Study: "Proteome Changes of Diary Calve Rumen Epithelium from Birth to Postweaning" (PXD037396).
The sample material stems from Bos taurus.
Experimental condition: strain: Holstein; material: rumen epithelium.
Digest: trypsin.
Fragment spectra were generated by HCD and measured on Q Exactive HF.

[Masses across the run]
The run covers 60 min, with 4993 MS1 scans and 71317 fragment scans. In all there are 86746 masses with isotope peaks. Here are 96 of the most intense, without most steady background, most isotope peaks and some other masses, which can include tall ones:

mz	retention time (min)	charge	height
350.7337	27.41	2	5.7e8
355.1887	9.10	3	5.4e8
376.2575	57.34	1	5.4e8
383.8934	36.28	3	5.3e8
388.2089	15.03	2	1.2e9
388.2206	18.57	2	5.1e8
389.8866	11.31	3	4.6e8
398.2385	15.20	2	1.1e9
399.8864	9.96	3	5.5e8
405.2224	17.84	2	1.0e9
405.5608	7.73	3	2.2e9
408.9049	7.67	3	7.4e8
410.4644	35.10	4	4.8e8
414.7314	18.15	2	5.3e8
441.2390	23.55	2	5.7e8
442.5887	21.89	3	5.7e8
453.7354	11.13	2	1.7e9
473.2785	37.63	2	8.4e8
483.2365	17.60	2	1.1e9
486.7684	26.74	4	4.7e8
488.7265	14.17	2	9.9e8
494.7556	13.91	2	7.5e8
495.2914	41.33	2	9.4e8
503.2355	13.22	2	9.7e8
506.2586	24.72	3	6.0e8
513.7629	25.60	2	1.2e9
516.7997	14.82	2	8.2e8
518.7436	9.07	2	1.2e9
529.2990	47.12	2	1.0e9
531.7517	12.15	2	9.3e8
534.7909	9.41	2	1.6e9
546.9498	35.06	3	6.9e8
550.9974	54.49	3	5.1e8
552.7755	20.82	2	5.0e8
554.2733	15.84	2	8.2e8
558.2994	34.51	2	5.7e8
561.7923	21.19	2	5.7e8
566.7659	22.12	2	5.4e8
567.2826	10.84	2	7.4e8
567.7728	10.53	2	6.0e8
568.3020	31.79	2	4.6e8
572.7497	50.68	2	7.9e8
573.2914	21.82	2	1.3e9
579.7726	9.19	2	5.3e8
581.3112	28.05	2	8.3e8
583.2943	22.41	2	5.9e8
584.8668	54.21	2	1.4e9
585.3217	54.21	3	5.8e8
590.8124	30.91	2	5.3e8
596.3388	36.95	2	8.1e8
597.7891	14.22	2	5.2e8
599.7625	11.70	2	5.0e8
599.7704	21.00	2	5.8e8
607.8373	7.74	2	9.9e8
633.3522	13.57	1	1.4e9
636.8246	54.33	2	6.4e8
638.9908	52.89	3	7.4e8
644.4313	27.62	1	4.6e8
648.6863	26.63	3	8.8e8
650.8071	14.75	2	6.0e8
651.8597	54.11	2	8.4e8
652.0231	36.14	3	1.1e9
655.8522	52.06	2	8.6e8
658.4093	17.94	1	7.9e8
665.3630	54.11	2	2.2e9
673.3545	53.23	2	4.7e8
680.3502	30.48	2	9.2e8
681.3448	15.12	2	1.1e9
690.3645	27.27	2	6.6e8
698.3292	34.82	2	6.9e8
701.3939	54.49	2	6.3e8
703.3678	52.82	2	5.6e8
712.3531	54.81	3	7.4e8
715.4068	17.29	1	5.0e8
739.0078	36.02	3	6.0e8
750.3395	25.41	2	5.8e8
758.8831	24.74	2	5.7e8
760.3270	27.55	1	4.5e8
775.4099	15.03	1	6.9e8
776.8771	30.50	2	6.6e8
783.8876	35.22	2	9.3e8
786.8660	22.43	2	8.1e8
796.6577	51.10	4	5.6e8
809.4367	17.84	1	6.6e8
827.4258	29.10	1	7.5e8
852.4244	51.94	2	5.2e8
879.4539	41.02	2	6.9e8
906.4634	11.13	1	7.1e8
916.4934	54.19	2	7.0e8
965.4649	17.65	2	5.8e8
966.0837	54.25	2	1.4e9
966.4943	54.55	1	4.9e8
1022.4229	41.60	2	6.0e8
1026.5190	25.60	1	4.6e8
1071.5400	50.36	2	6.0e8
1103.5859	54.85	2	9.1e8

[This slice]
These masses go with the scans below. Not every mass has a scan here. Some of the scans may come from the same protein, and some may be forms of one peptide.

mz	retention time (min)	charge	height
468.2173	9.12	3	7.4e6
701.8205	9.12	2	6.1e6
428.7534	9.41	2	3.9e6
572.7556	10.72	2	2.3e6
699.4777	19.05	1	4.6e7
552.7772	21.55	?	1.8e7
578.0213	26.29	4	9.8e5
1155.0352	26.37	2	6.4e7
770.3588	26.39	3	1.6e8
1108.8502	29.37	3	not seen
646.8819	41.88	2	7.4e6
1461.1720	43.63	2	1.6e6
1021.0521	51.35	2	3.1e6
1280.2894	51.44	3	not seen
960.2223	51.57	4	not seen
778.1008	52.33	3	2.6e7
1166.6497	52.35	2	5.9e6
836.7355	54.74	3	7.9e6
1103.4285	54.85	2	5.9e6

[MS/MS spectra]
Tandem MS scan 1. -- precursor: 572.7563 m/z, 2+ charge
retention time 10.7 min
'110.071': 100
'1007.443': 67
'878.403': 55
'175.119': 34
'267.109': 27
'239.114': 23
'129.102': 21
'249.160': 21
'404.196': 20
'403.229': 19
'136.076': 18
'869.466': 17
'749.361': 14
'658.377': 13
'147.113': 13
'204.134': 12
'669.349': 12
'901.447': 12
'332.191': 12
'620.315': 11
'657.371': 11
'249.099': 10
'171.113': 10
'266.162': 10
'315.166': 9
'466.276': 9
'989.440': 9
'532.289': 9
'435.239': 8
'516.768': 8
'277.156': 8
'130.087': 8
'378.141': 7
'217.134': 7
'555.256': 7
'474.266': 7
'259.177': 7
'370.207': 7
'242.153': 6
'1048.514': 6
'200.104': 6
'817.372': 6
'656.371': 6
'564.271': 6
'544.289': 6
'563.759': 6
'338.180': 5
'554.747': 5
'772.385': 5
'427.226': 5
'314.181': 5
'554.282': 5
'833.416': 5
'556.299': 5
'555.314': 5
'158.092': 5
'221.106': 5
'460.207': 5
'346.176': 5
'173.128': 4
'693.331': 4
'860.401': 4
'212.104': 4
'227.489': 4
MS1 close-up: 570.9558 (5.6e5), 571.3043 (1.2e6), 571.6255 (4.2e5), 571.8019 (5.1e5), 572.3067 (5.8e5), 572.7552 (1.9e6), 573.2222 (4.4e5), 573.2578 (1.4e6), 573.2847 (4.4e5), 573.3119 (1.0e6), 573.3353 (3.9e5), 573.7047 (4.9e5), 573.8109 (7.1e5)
Assigned peaks:
ion	m/z
y1 +R	175.119
y5	620.315
y6 +E	749.361
y7 +E	878.403
y8 +E	1007.443
b2 +HE	267.109
y1-NH3	158.092
y8-H2O	989.440
b2-H2O	249.099
b3-H2O	378.141
a2	239.114
internal NSL	315.166
imm(H)	110.071
Sequence: HEEEMNSLR
Match confidence: 0.99
From: Keratin, type I cytoskeletal 14 (KRT14, F1MC11) (or a close relative)

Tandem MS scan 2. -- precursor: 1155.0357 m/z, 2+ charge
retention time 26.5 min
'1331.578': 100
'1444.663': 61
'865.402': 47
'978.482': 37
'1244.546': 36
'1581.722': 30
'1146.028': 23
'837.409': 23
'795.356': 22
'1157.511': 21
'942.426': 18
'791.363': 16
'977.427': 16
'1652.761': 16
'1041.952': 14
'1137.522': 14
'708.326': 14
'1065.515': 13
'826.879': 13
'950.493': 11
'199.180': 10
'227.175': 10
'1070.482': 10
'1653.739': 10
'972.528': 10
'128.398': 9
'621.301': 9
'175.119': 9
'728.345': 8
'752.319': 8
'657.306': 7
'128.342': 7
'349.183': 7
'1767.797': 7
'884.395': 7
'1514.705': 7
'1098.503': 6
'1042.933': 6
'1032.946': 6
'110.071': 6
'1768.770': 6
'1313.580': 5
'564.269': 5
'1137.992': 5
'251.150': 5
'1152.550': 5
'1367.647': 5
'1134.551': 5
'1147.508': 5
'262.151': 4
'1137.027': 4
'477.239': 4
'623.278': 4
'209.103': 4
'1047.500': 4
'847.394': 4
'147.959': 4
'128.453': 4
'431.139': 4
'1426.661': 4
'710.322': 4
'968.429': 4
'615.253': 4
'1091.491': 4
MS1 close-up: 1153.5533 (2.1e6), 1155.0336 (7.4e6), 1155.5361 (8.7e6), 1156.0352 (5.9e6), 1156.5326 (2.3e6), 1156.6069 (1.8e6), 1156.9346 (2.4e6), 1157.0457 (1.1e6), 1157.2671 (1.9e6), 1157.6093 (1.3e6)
Assigned peaks:
ion	m/z
y1 +R	175.119
y2 +S	262.151
y3 +S	349.183
y4 +Q	477.239
y5 +S	564.269
y6 +G	621.301
y7 +S	708.326
y8 +S	795.356
y9 +F	942.426
y10 +Q	1070.482
y11 +S	1157.511
y12 +S	1244.546
y13 +S	1331.578
y14 +L	1444.663
y15 +H	1581.722
y15++	791.363
y16 +A	1652.761
y16++	826.879
y17 +D	1767.797
y17++	884.395
y19++ +GE	977.427
y20++ +E	1041.952
y21++ +L	1098.503
b2 +LL	227.175
b6	657.306
b7 +A	728.345
b8 +H	865.402
b9 +L	978.482
b10 +S	1065.515
b11 +S	1152.550
b13 +SQ	1367.647
b14 +F	1514.705
y13-H2O	1313.580
y14-H2O	1426.661
y19-H2O++	968.429
y20-H2O++	1032.946
b8-H2O	847.394
b10-H2O	1047.500
b11-H2O	1134.551
a2	199.180
a8	837.409
a9	950.493
p-H2O++	1146.028
internal AH	209.103
internal HL	251.150
internal EGED	431.139
imm(H)	110.071
Sequence: LLEGEDAHLSSSQFSSGSQSSR
Match confidence: 0.99
From: Keratin, type I cytoskeletal 14 (KRT14, F1MC11) (or a close relative)

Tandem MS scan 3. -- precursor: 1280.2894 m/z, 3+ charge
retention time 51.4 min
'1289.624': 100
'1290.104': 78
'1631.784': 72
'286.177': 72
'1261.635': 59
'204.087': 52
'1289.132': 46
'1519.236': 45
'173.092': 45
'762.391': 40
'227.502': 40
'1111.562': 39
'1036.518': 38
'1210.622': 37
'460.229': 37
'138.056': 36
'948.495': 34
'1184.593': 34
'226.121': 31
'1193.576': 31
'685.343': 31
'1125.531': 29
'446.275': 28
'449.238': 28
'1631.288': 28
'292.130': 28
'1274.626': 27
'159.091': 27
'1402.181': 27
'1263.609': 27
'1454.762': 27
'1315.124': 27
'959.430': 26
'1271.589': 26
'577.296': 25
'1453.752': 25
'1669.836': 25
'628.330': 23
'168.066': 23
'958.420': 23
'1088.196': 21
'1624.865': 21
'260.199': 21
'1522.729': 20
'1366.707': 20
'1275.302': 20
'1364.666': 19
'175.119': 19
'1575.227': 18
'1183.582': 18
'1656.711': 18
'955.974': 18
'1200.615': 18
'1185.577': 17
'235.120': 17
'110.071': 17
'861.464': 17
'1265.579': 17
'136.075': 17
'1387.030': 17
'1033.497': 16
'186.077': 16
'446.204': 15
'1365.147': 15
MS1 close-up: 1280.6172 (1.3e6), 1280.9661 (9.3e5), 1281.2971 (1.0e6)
Assigned peaks: no ion series assigned
Sequence: no confident match

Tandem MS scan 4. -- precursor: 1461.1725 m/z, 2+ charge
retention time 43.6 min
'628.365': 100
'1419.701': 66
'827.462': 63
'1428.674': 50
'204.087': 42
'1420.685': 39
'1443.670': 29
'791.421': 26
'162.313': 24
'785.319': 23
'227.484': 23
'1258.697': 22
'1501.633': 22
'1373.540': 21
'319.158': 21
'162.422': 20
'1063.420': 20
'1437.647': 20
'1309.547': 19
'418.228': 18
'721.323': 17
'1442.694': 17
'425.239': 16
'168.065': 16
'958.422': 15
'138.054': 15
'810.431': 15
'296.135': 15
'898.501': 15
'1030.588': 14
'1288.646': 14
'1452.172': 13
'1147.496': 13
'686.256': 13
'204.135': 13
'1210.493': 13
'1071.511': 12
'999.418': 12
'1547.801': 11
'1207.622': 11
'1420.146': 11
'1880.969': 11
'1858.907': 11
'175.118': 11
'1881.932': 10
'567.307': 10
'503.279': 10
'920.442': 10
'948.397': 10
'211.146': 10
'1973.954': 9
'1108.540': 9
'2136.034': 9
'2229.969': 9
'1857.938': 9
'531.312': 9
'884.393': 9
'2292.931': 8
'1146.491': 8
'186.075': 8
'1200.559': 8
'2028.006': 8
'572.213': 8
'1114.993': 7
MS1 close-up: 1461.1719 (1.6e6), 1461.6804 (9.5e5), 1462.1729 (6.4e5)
Assigned peaks:
ion	m/z
y2 +GK	204.135
y3 +D	319.158
y4 +V	418.228
y5 +L	531.312
y6 +P	628.365
y7 +Y	791.421
y10 +TSE	1108.540
y11 +V	1207.622
y13 +PD	1419.701
y14 +K	1547.801
y16 +FY	1857.938
y18 +YD	2136.034
b3 +GTH	296.135
b5 +M[+15.9949]E	572.213
b6 +N	686.256
b7 +V	785.319
b8 +Y	948.397
b9 +D	1063.420
b10 +F	1210.493
b11 +Y	1373.540
b12 +K	1501.633
b19	2292.931
b7-CH4SO	721.323
b8-CH4SO	884.393
b9-CH4SO	999.418
b11-CH4SO	1309.547
b12-CH4SO	1437.647
p-CH4SO++	1428.674
p-NH3++	1452.172
internal PLVD	425.239
Sequence: GTHM[+15.9949]ENVYDFYKPDVTSEYPLVDGK selected as M+1
Match confidence: 0.99
From: Hydroxymethylglutaryl-CoA synthase, mitochondrial (HMGCS2, Q2KIE6)

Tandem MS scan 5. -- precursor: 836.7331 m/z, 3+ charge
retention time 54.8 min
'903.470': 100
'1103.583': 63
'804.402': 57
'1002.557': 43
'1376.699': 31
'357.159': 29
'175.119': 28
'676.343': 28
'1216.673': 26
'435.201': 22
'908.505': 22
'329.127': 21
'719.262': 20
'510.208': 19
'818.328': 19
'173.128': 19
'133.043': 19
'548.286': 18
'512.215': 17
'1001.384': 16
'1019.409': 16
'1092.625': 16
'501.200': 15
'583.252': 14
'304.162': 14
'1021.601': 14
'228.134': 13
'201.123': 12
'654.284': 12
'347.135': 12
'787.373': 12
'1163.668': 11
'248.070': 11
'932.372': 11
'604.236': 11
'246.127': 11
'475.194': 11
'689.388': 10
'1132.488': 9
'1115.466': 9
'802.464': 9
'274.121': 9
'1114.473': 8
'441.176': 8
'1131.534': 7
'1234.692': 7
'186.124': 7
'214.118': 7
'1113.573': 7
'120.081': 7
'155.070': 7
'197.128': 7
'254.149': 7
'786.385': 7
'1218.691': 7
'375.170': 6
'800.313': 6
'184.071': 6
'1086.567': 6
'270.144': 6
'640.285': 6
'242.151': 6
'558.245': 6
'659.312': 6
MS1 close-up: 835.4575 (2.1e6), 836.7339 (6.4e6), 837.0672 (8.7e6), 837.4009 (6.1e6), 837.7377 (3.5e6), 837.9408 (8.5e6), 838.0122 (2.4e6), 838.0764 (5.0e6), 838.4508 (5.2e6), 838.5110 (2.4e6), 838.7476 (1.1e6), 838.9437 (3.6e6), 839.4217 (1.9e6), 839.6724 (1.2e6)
Assigned peaks:
ion	m/z
y1 +R	175.119
y2 +E	304.162
y3 +M	435.201
y4 +L	548.286
y5 +Q	676.343
y6 +Q	804.402
y7 +V	903.470
y8 +V	1002.557
y9 +T	1103.583
y10 +L	1216.673
y11 +C[+57.0215]	1376.699
b2 +C[+57.0215]S	248.070
b3 +V	347.135
b4 +Q	475.194
b5 +E	604.236
b6 +D	719.262
b7 +V	818.328
b8 +N	932.372
b9 +S	1019.409
b10 +L	1132.488
y5-NH3	659.312
y6-H2O	786.385
y6-NH3	787.373
y9-NH3	1086.567
b3-H2O	329.127
b7-H2O	800.313
b9-H2O	1001.384
b10-H2O	1114.473
b10-NH3	1115.466
a1	133.043
internal SL-CO	173.128
internal VN-CO	186.124
internal SL	201.123
internal VN	214.118
internal VQ	228.134
internal QL	242.151
internal LC[+57.0215]-CO	246.127
internal LC[+57.0215]	274.121
internal C[+57.0215]LT-H2O	357.159
internal C[+57.0215]LT	375.170
Sequence: C[+57.0215]SVQEDVNSLC[+57.0215]LTVVQQLMER
Match confidence: 0.99
From: Hydroxymethylglutaryl-CoA synthase, mitochondrial (HMGCS2, Q2KIE6)

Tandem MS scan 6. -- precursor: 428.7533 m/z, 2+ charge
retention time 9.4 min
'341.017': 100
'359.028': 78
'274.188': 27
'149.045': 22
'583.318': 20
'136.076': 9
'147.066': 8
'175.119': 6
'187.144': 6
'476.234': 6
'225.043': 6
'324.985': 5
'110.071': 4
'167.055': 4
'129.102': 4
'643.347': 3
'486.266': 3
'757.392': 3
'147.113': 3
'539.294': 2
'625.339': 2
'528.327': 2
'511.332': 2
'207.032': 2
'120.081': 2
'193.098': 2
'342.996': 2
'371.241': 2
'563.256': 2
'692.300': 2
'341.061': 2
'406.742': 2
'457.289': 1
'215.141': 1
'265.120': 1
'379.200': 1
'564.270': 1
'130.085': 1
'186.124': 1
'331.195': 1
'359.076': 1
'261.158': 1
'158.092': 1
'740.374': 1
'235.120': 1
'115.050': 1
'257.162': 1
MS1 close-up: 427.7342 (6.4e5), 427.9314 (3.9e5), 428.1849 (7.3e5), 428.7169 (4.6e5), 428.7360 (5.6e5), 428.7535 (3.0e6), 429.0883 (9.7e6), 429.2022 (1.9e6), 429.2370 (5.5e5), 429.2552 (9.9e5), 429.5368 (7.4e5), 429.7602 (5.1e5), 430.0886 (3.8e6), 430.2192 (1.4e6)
Assigned peaks:
ion	m/z
y1 +R	175.119
y2 +V	274.188
y4 +PD	486.266
b2 +TI	215.141
b3 +R	371.241
b5 +PD	583.318
y1-NH3	158.092
y2-NH3	257.162
y4-NH3++	235.120
y5-NH3	625.339
a2	187.144
Sequence: TIRPDVR
Match confidence: 0.30
From: Fibronectin (FN1, P07589), if the peptide is right

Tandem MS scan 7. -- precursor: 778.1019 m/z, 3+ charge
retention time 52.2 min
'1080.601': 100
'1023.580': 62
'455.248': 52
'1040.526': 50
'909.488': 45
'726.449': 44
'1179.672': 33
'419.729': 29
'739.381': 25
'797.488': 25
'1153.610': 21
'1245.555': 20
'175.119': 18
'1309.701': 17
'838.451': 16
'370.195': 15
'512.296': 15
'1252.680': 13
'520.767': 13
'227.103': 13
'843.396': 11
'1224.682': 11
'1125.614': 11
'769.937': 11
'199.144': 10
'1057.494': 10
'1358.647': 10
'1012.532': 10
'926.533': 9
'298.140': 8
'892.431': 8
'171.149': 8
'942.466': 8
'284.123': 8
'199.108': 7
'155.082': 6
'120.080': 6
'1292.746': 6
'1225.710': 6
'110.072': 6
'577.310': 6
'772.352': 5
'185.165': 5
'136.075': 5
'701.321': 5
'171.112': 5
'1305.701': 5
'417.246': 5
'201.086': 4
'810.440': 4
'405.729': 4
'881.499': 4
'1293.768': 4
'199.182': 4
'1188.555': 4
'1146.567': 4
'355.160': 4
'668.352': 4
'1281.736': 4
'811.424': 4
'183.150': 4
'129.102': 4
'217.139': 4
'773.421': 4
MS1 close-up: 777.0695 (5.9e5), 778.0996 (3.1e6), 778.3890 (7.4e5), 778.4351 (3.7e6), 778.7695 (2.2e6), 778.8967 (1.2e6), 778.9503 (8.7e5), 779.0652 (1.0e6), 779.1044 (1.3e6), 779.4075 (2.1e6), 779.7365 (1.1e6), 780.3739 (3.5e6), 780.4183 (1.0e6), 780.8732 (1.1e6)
Assigned peaks:
ion	m/z
y1 +R	175.119
y3 +LE	417.246
y6 +PLV	726.449
y7 +A	797.488
y8 +E	926.533
y9 +P	1023.580
y9++	512.296
y10 +G	1080.601
y11 +V	1179.672
y12 +L	1292.746
b8	668.352
b9 +A	739.381
b9++	370.195
b10 +V	838.451
b10++	419.729
b11 +A	909.488
b11++	455.248
b12 +M	1040.526
b12++	520.767
b13 +L	1153.610
b13++	577.310
b14 +V	1252.680
b15 +G	1309.701
a11	881.499
a12	1012.532
a13	1125.614
a14	1224.682
internal GP	155.082
internal AV	171.112
internal PT	199.108
internal EA	201.086
internal PE	227.103
internal GPE	284.123
internal PEA	298.140
internal GPEA	355.160
Sequence: ARPTGGAGAVAMLVGPEAPLVLER
Match confidence: 0.99
From: Hydroxymethylglutaryl-CoA synthase, mitochondrial (HMGCS2, Q2KIE6)

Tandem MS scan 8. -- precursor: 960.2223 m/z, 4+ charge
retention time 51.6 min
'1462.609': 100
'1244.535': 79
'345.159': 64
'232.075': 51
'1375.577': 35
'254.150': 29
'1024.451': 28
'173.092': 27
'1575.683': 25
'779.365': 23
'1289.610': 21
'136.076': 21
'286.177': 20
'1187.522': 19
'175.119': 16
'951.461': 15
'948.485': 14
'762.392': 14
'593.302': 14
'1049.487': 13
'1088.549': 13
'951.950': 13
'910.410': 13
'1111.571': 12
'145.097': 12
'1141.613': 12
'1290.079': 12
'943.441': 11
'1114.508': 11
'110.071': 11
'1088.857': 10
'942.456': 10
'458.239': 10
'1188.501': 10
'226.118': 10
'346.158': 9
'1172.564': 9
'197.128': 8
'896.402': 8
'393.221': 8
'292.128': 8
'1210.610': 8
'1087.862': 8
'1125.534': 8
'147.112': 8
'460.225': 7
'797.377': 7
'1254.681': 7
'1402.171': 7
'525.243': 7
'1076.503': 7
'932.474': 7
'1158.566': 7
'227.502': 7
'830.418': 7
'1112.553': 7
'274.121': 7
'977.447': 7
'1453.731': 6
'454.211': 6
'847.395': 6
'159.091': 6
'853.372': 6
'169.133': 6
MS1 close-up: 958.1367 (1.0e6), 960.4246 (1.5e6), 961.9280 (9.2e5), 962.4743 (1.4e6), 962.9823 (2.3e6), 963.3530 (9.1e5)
Assigned peaks:
ion	m/z
y1 +K	147.112
y6	762.392
y8 +SV	948.485
y9 +Y	1111.571
y10 +V	1210.610
y13 +SGV	1453.731
y29+++	1087.862
b2 +TA	173.092
b3 +I	286.177
b30+++	1088.857
b19-NH3++	1076.503
a2	145.097
imm(H)	110.071
imm(Y)	136.076
imm(W)	159.091
Sequence: TAIYQPQPHPQPPPYGHC[+57.0215]VTDSGVVYSVGMQWLK
Match confidence: 0.90
From: Fibronectin (FN1, P07589)

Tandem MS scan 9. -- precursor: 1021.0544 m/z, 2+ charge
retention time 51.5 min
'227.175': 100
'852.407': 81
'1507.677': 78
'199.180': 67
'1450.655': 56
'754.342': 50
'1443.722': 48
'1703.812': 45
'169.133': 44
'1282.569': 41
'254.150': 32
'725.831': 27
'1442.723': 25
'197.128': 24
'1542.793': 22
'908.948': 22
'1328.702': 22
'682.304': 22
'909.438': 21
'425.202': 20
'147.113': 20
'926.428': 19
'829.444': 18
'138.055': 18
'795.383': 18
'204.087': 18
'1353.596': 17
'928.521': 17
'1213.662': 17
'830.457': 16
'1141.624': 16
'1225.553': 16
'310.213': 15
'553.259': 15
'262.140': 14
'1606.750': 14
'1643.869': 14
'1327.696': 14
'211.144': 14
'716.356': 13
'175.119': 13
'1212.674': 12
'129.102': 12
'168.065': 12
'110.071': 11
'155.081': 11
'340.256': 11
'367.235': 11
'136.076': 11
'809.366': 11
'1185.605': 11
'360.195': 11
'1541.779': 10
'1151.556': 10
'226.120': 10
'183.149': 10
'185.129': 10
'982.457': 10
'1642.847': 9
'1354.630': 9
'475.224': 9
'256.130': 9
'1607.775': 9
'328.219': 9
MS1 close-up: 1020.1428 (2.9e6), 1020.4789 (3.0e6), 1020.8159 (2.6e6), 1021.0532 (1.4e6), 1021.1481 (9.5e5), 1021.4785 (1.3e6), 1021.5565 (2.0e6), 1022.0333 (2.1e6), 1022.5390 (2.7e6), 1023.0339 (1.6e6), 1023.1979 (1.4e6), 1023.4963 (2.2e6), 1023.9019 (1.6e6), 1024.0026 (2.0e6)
Assigned peaks:
ion	m/z
y1 +R	175.119
y3 +NA	360.195
y4 +D	475.224
y6 +QI	716.356
y8 +VL	928.521
y10 +NV	1141.624
y11 +A	1212.674
y12 +N[+0.9840]	1327.696
y13 +D	1442.723
y14 +V	1541.779
y15 +T	1642.847
b2 +IL	227.175
b3 +T	328.219
b8	829.444
b3-H2O	310.213
a2	199.180
y12 13C	1328.702
Sequence: ILTATVDN[+0.9840]ANVVLQIDNAR
Match confidence: 0.95
From: Keratin, type I cytoskeletal 14 (KRT14, F1MC11) (or a close relative)

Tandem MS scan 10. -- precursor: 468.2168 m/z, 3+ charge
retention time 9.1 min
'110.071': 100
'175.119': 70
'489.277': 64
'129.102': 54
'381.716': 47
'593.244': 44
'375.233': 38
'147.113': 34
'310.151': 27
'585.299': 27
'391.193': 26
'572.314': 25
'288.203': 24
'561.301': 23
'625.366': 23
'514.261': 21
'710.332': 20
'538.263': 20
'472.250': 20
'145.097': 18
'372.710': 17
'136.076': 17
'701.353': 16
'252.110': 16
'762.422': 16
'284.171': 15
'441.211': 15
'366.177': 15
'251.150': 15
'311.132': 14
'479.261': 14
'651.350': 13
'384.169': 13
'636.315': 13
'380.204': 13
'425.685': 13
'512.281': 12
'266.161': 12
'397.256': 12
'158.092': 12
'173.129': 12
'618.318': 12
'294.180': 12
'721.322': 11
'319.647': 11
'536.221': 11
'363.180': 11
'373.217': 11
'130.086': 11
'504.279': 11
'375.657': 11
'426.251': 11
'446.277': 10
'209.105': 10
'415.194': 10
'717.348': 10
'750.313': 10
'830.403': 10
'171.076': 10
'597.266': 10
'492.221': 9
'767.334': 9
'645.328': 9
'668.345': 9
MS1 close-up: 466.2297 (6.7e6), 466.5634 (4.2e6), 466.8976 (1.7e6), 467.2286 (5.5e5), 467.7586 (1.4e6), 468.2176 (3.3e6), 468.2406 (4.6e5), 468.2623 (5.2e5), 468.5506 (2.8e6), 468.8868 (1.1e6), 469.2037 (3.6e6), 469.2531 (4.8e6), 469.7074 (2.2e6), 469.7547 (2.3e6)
Assigned peaks:
ion	m/z
y1 +R	175.119
y2 +L	288.203
y3 +S	375.233
y4 +N	489.277
y5 +M[+15.9949]	636.315
b3 +KNH	380.204
b5++ +EE	319.647
b6 +E	767.334
b6++	384.169
y1-NH3	158.092
y4-NH3	472.250
y5-CH4SO	572.314
y6-CH4SO	701.353
y7-CH4SO	830.403
b3-NH3	363.180
b4-NH3	492.221
b5-NH3++	311.132
b6-NH3++	375.657
imm(H)	110.071
Sequence: KNHEEEM[+15.9949]NSLR
Match confidence: 0.98
From: Keratin, type I cytoskeletal 14 (KRT14, F1MC11) (or a close relative)

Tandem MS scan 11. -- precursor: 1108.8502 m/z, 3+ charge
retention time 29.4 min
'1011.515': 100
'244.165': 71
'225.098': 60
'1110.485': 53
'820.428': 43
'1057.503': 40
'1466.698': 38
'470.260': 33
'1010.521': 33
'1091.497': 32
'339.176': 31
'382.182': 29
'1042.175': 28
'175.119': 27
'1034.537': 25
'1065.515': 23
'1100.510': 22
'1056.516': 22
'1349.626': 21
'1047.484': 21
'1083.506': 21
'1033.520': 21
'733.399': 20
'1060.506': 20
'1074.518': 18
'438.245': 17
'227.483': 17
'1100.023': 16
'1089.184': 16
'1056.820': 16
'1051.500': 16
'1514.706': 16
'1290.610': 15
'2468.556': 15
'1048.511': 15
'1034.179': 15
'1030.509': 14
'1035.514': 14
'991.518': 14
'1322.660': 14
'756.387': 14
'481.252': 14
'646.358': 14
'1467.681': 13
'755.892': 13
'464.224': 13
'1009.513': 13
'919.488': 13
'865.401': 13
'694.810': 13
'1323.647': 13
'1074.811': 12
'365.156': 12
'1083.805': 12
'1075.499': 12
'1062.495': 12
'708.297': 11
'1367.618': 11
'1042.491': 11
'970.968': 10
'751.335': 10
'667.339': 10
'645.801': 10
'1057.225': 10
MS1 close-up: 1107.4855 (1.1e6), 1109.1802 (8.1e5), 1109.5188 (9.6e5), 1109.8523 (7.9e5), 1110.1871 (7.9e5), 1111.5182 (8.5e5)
Assigned peaks:
ion	m/z
y1 +R	175.119
y5	646.358
y6 +S	733.399
y7 +S	820.428
y8 +V	919.488
y9 +D	1034.537
b8	865.401
b10 +LS	1065.515
b13 +SSQ	1367.618
b14 +F	1514.706
y18-NH3++	970.968
y24-NH3++	1290.610
b13-H2O	1349.626
Sequence: LLEGEDAHLSSSQFSSGSQSSRDVSSSR[+0.9840]QVR
Match confidence: 0.35
Alternatives: LLEGEDAHLSSSQFSSGSQSSRDVSSSRQ[+0.9840]VR (confidence 0.05)
From: Keratin, type I cytoskeletal 14 (KRT14, F1MC11) (or a close relative), if the peptide is right

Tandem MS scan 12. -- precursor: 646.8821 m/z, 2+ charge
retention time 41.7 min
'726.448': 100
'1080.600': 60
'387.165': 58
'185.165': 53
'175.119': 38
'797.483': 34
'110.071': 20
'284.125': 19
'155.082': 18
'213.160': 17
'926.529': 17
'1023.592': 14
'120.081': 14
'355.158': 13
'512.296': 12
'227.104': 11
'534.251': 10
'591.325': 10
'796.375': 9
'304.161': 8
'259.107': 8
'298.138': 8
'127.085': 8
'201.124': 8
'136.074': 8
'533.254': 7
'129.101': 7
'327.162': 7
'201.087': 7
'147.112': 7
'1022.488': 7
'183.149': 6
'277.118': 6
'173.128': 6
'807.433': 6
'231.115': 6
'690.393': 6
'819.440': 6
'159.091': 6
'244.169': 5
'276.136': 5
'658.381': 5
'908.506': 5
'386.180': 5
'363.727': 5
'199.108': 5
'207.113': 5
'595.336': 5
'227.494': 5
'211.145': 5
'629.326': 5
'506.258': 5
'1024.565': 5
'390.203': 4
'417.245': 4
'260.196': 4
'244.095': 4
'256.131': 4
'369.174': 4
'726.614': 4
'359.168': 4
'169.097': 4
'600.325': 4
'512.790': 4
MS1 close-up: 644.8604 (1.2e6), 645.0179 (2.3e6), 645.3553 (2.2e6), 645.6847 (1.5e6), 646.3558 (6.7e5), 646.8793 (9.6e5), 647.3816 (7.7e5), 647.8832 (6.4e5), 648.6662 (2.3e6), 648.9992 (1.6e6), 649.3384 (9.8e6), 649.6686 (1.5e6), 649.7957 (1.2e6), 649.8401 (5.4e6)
Compared with scan 7, the neutral mass is about 1039.53 Da lighter. Shared peaks include that scan's y1, y3, y6, y7, y8, y9, y9++ and y10.
Assigned peaks:
ion	m/z
y1 +R	175.119
y2 +E	304.161
y3 +L	417.245
y6 +PLV	726.448
y6++	363.727
y7 +A	797.483
y8 +E	926.529
y9 +P	1023.592
y9++	512.296
y10 +G	1080.600
b2 +LV	213.160
y8-H2O	908.506
a2	185.165
internal GP-CO	127.085
internal GP	155.082
internal AP	169.097
internal PL-CO	183.149
internal PE-CO	199.108
internal EA	201.087
internal PL	211.145
internal PE	227.104
internal GPE	284.125
internal PEA	298.138
internal GPEA	355.158
Sequence: LVGPEAPLVLER
Match confidence: 0.99
From: Hydroxymethylglutaryl-CoA synthase, mitochondrial (HMGCS2, Q2KIE6)

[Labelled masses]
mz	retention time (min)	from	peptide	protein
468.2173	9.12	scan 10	KNHEEEM[+15.9949]NSLR	KRT14 (or a close relative)
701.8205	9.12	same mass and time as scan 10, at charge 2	KNHEEEM[+15.9949]NSLR	KRT14 (or a close relative)
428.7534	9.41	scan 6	TIRPDVR (only a guess)	FN1, if the peptide is right
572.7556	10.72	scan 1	HEEEMNSLR	KRT14 (or a close relative)
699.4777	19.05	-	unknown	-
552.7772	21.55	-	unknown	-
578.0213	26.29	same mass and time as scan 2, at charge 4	LLEGEDAHLSSSQFSSGSQSSR	KRT14 (or a close relative)
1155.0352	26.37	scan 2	LLEGEDAHLSSSQFSSGSQSSR	KRT14 (or a close relative)
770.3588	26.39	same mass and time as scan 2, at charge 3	LLEGEDAHLSSSQFSSGSQSSR	KRT14 (or a close relative)
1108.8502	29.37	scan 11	LLEGEDAHLSSSQFSSGSQSSRDVSSSR[+0.9840]QVR (only a guess)	KRT14 (or a close relative), if the peptide is right
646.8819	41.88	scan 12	LVGPEAPLVLER	HMGCS2
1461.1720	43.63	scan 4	GTHM[+15.9949]ENVYDFYKPDVTSEYPLVDGK selected as M+1	HMGCS2
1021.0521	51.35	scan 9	ILTATVDN[+0.9840]ANVVLQIDNAR	KRT14 (or a close relative)
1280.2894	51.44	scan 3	unknown	-
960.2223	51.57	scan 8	TAIYQPQPHPQPPPYGHC[+57.0215]VTDSGVVYSVGMQWLK	FN1
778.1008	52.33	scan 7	ARPTGGAGAVAMLVGPEAPLVLER	HMGCS2
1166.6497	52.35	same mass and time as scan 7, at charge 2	ARPTGGAGAVAMLVGPEAPLVLER	HMGCS2
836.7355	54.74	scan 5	C[+57.0215]SVQEDVNSLC[+57.0215]LTVVQQLMER	HMGCS2
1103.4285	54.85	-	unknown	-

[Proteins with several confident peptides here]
- Scans 1, 2, 9 and 10: 4 peptides of Keratin, type I cytoskeletal 14 (KRT14, F1MC11). These scans cover residues 220-238, 295-305 and 462-483 of its 515 residues. Scan 11 may belong here too.
- Scans 4, 5, 7 and 12: 4 peptides of Hydroxymethylglutaryl-CoA synthase, mitochondrial (HMGCS2, Q2KIE6). These scans cover residues 96-116, 205-228 and 232-256 of its 508 residues.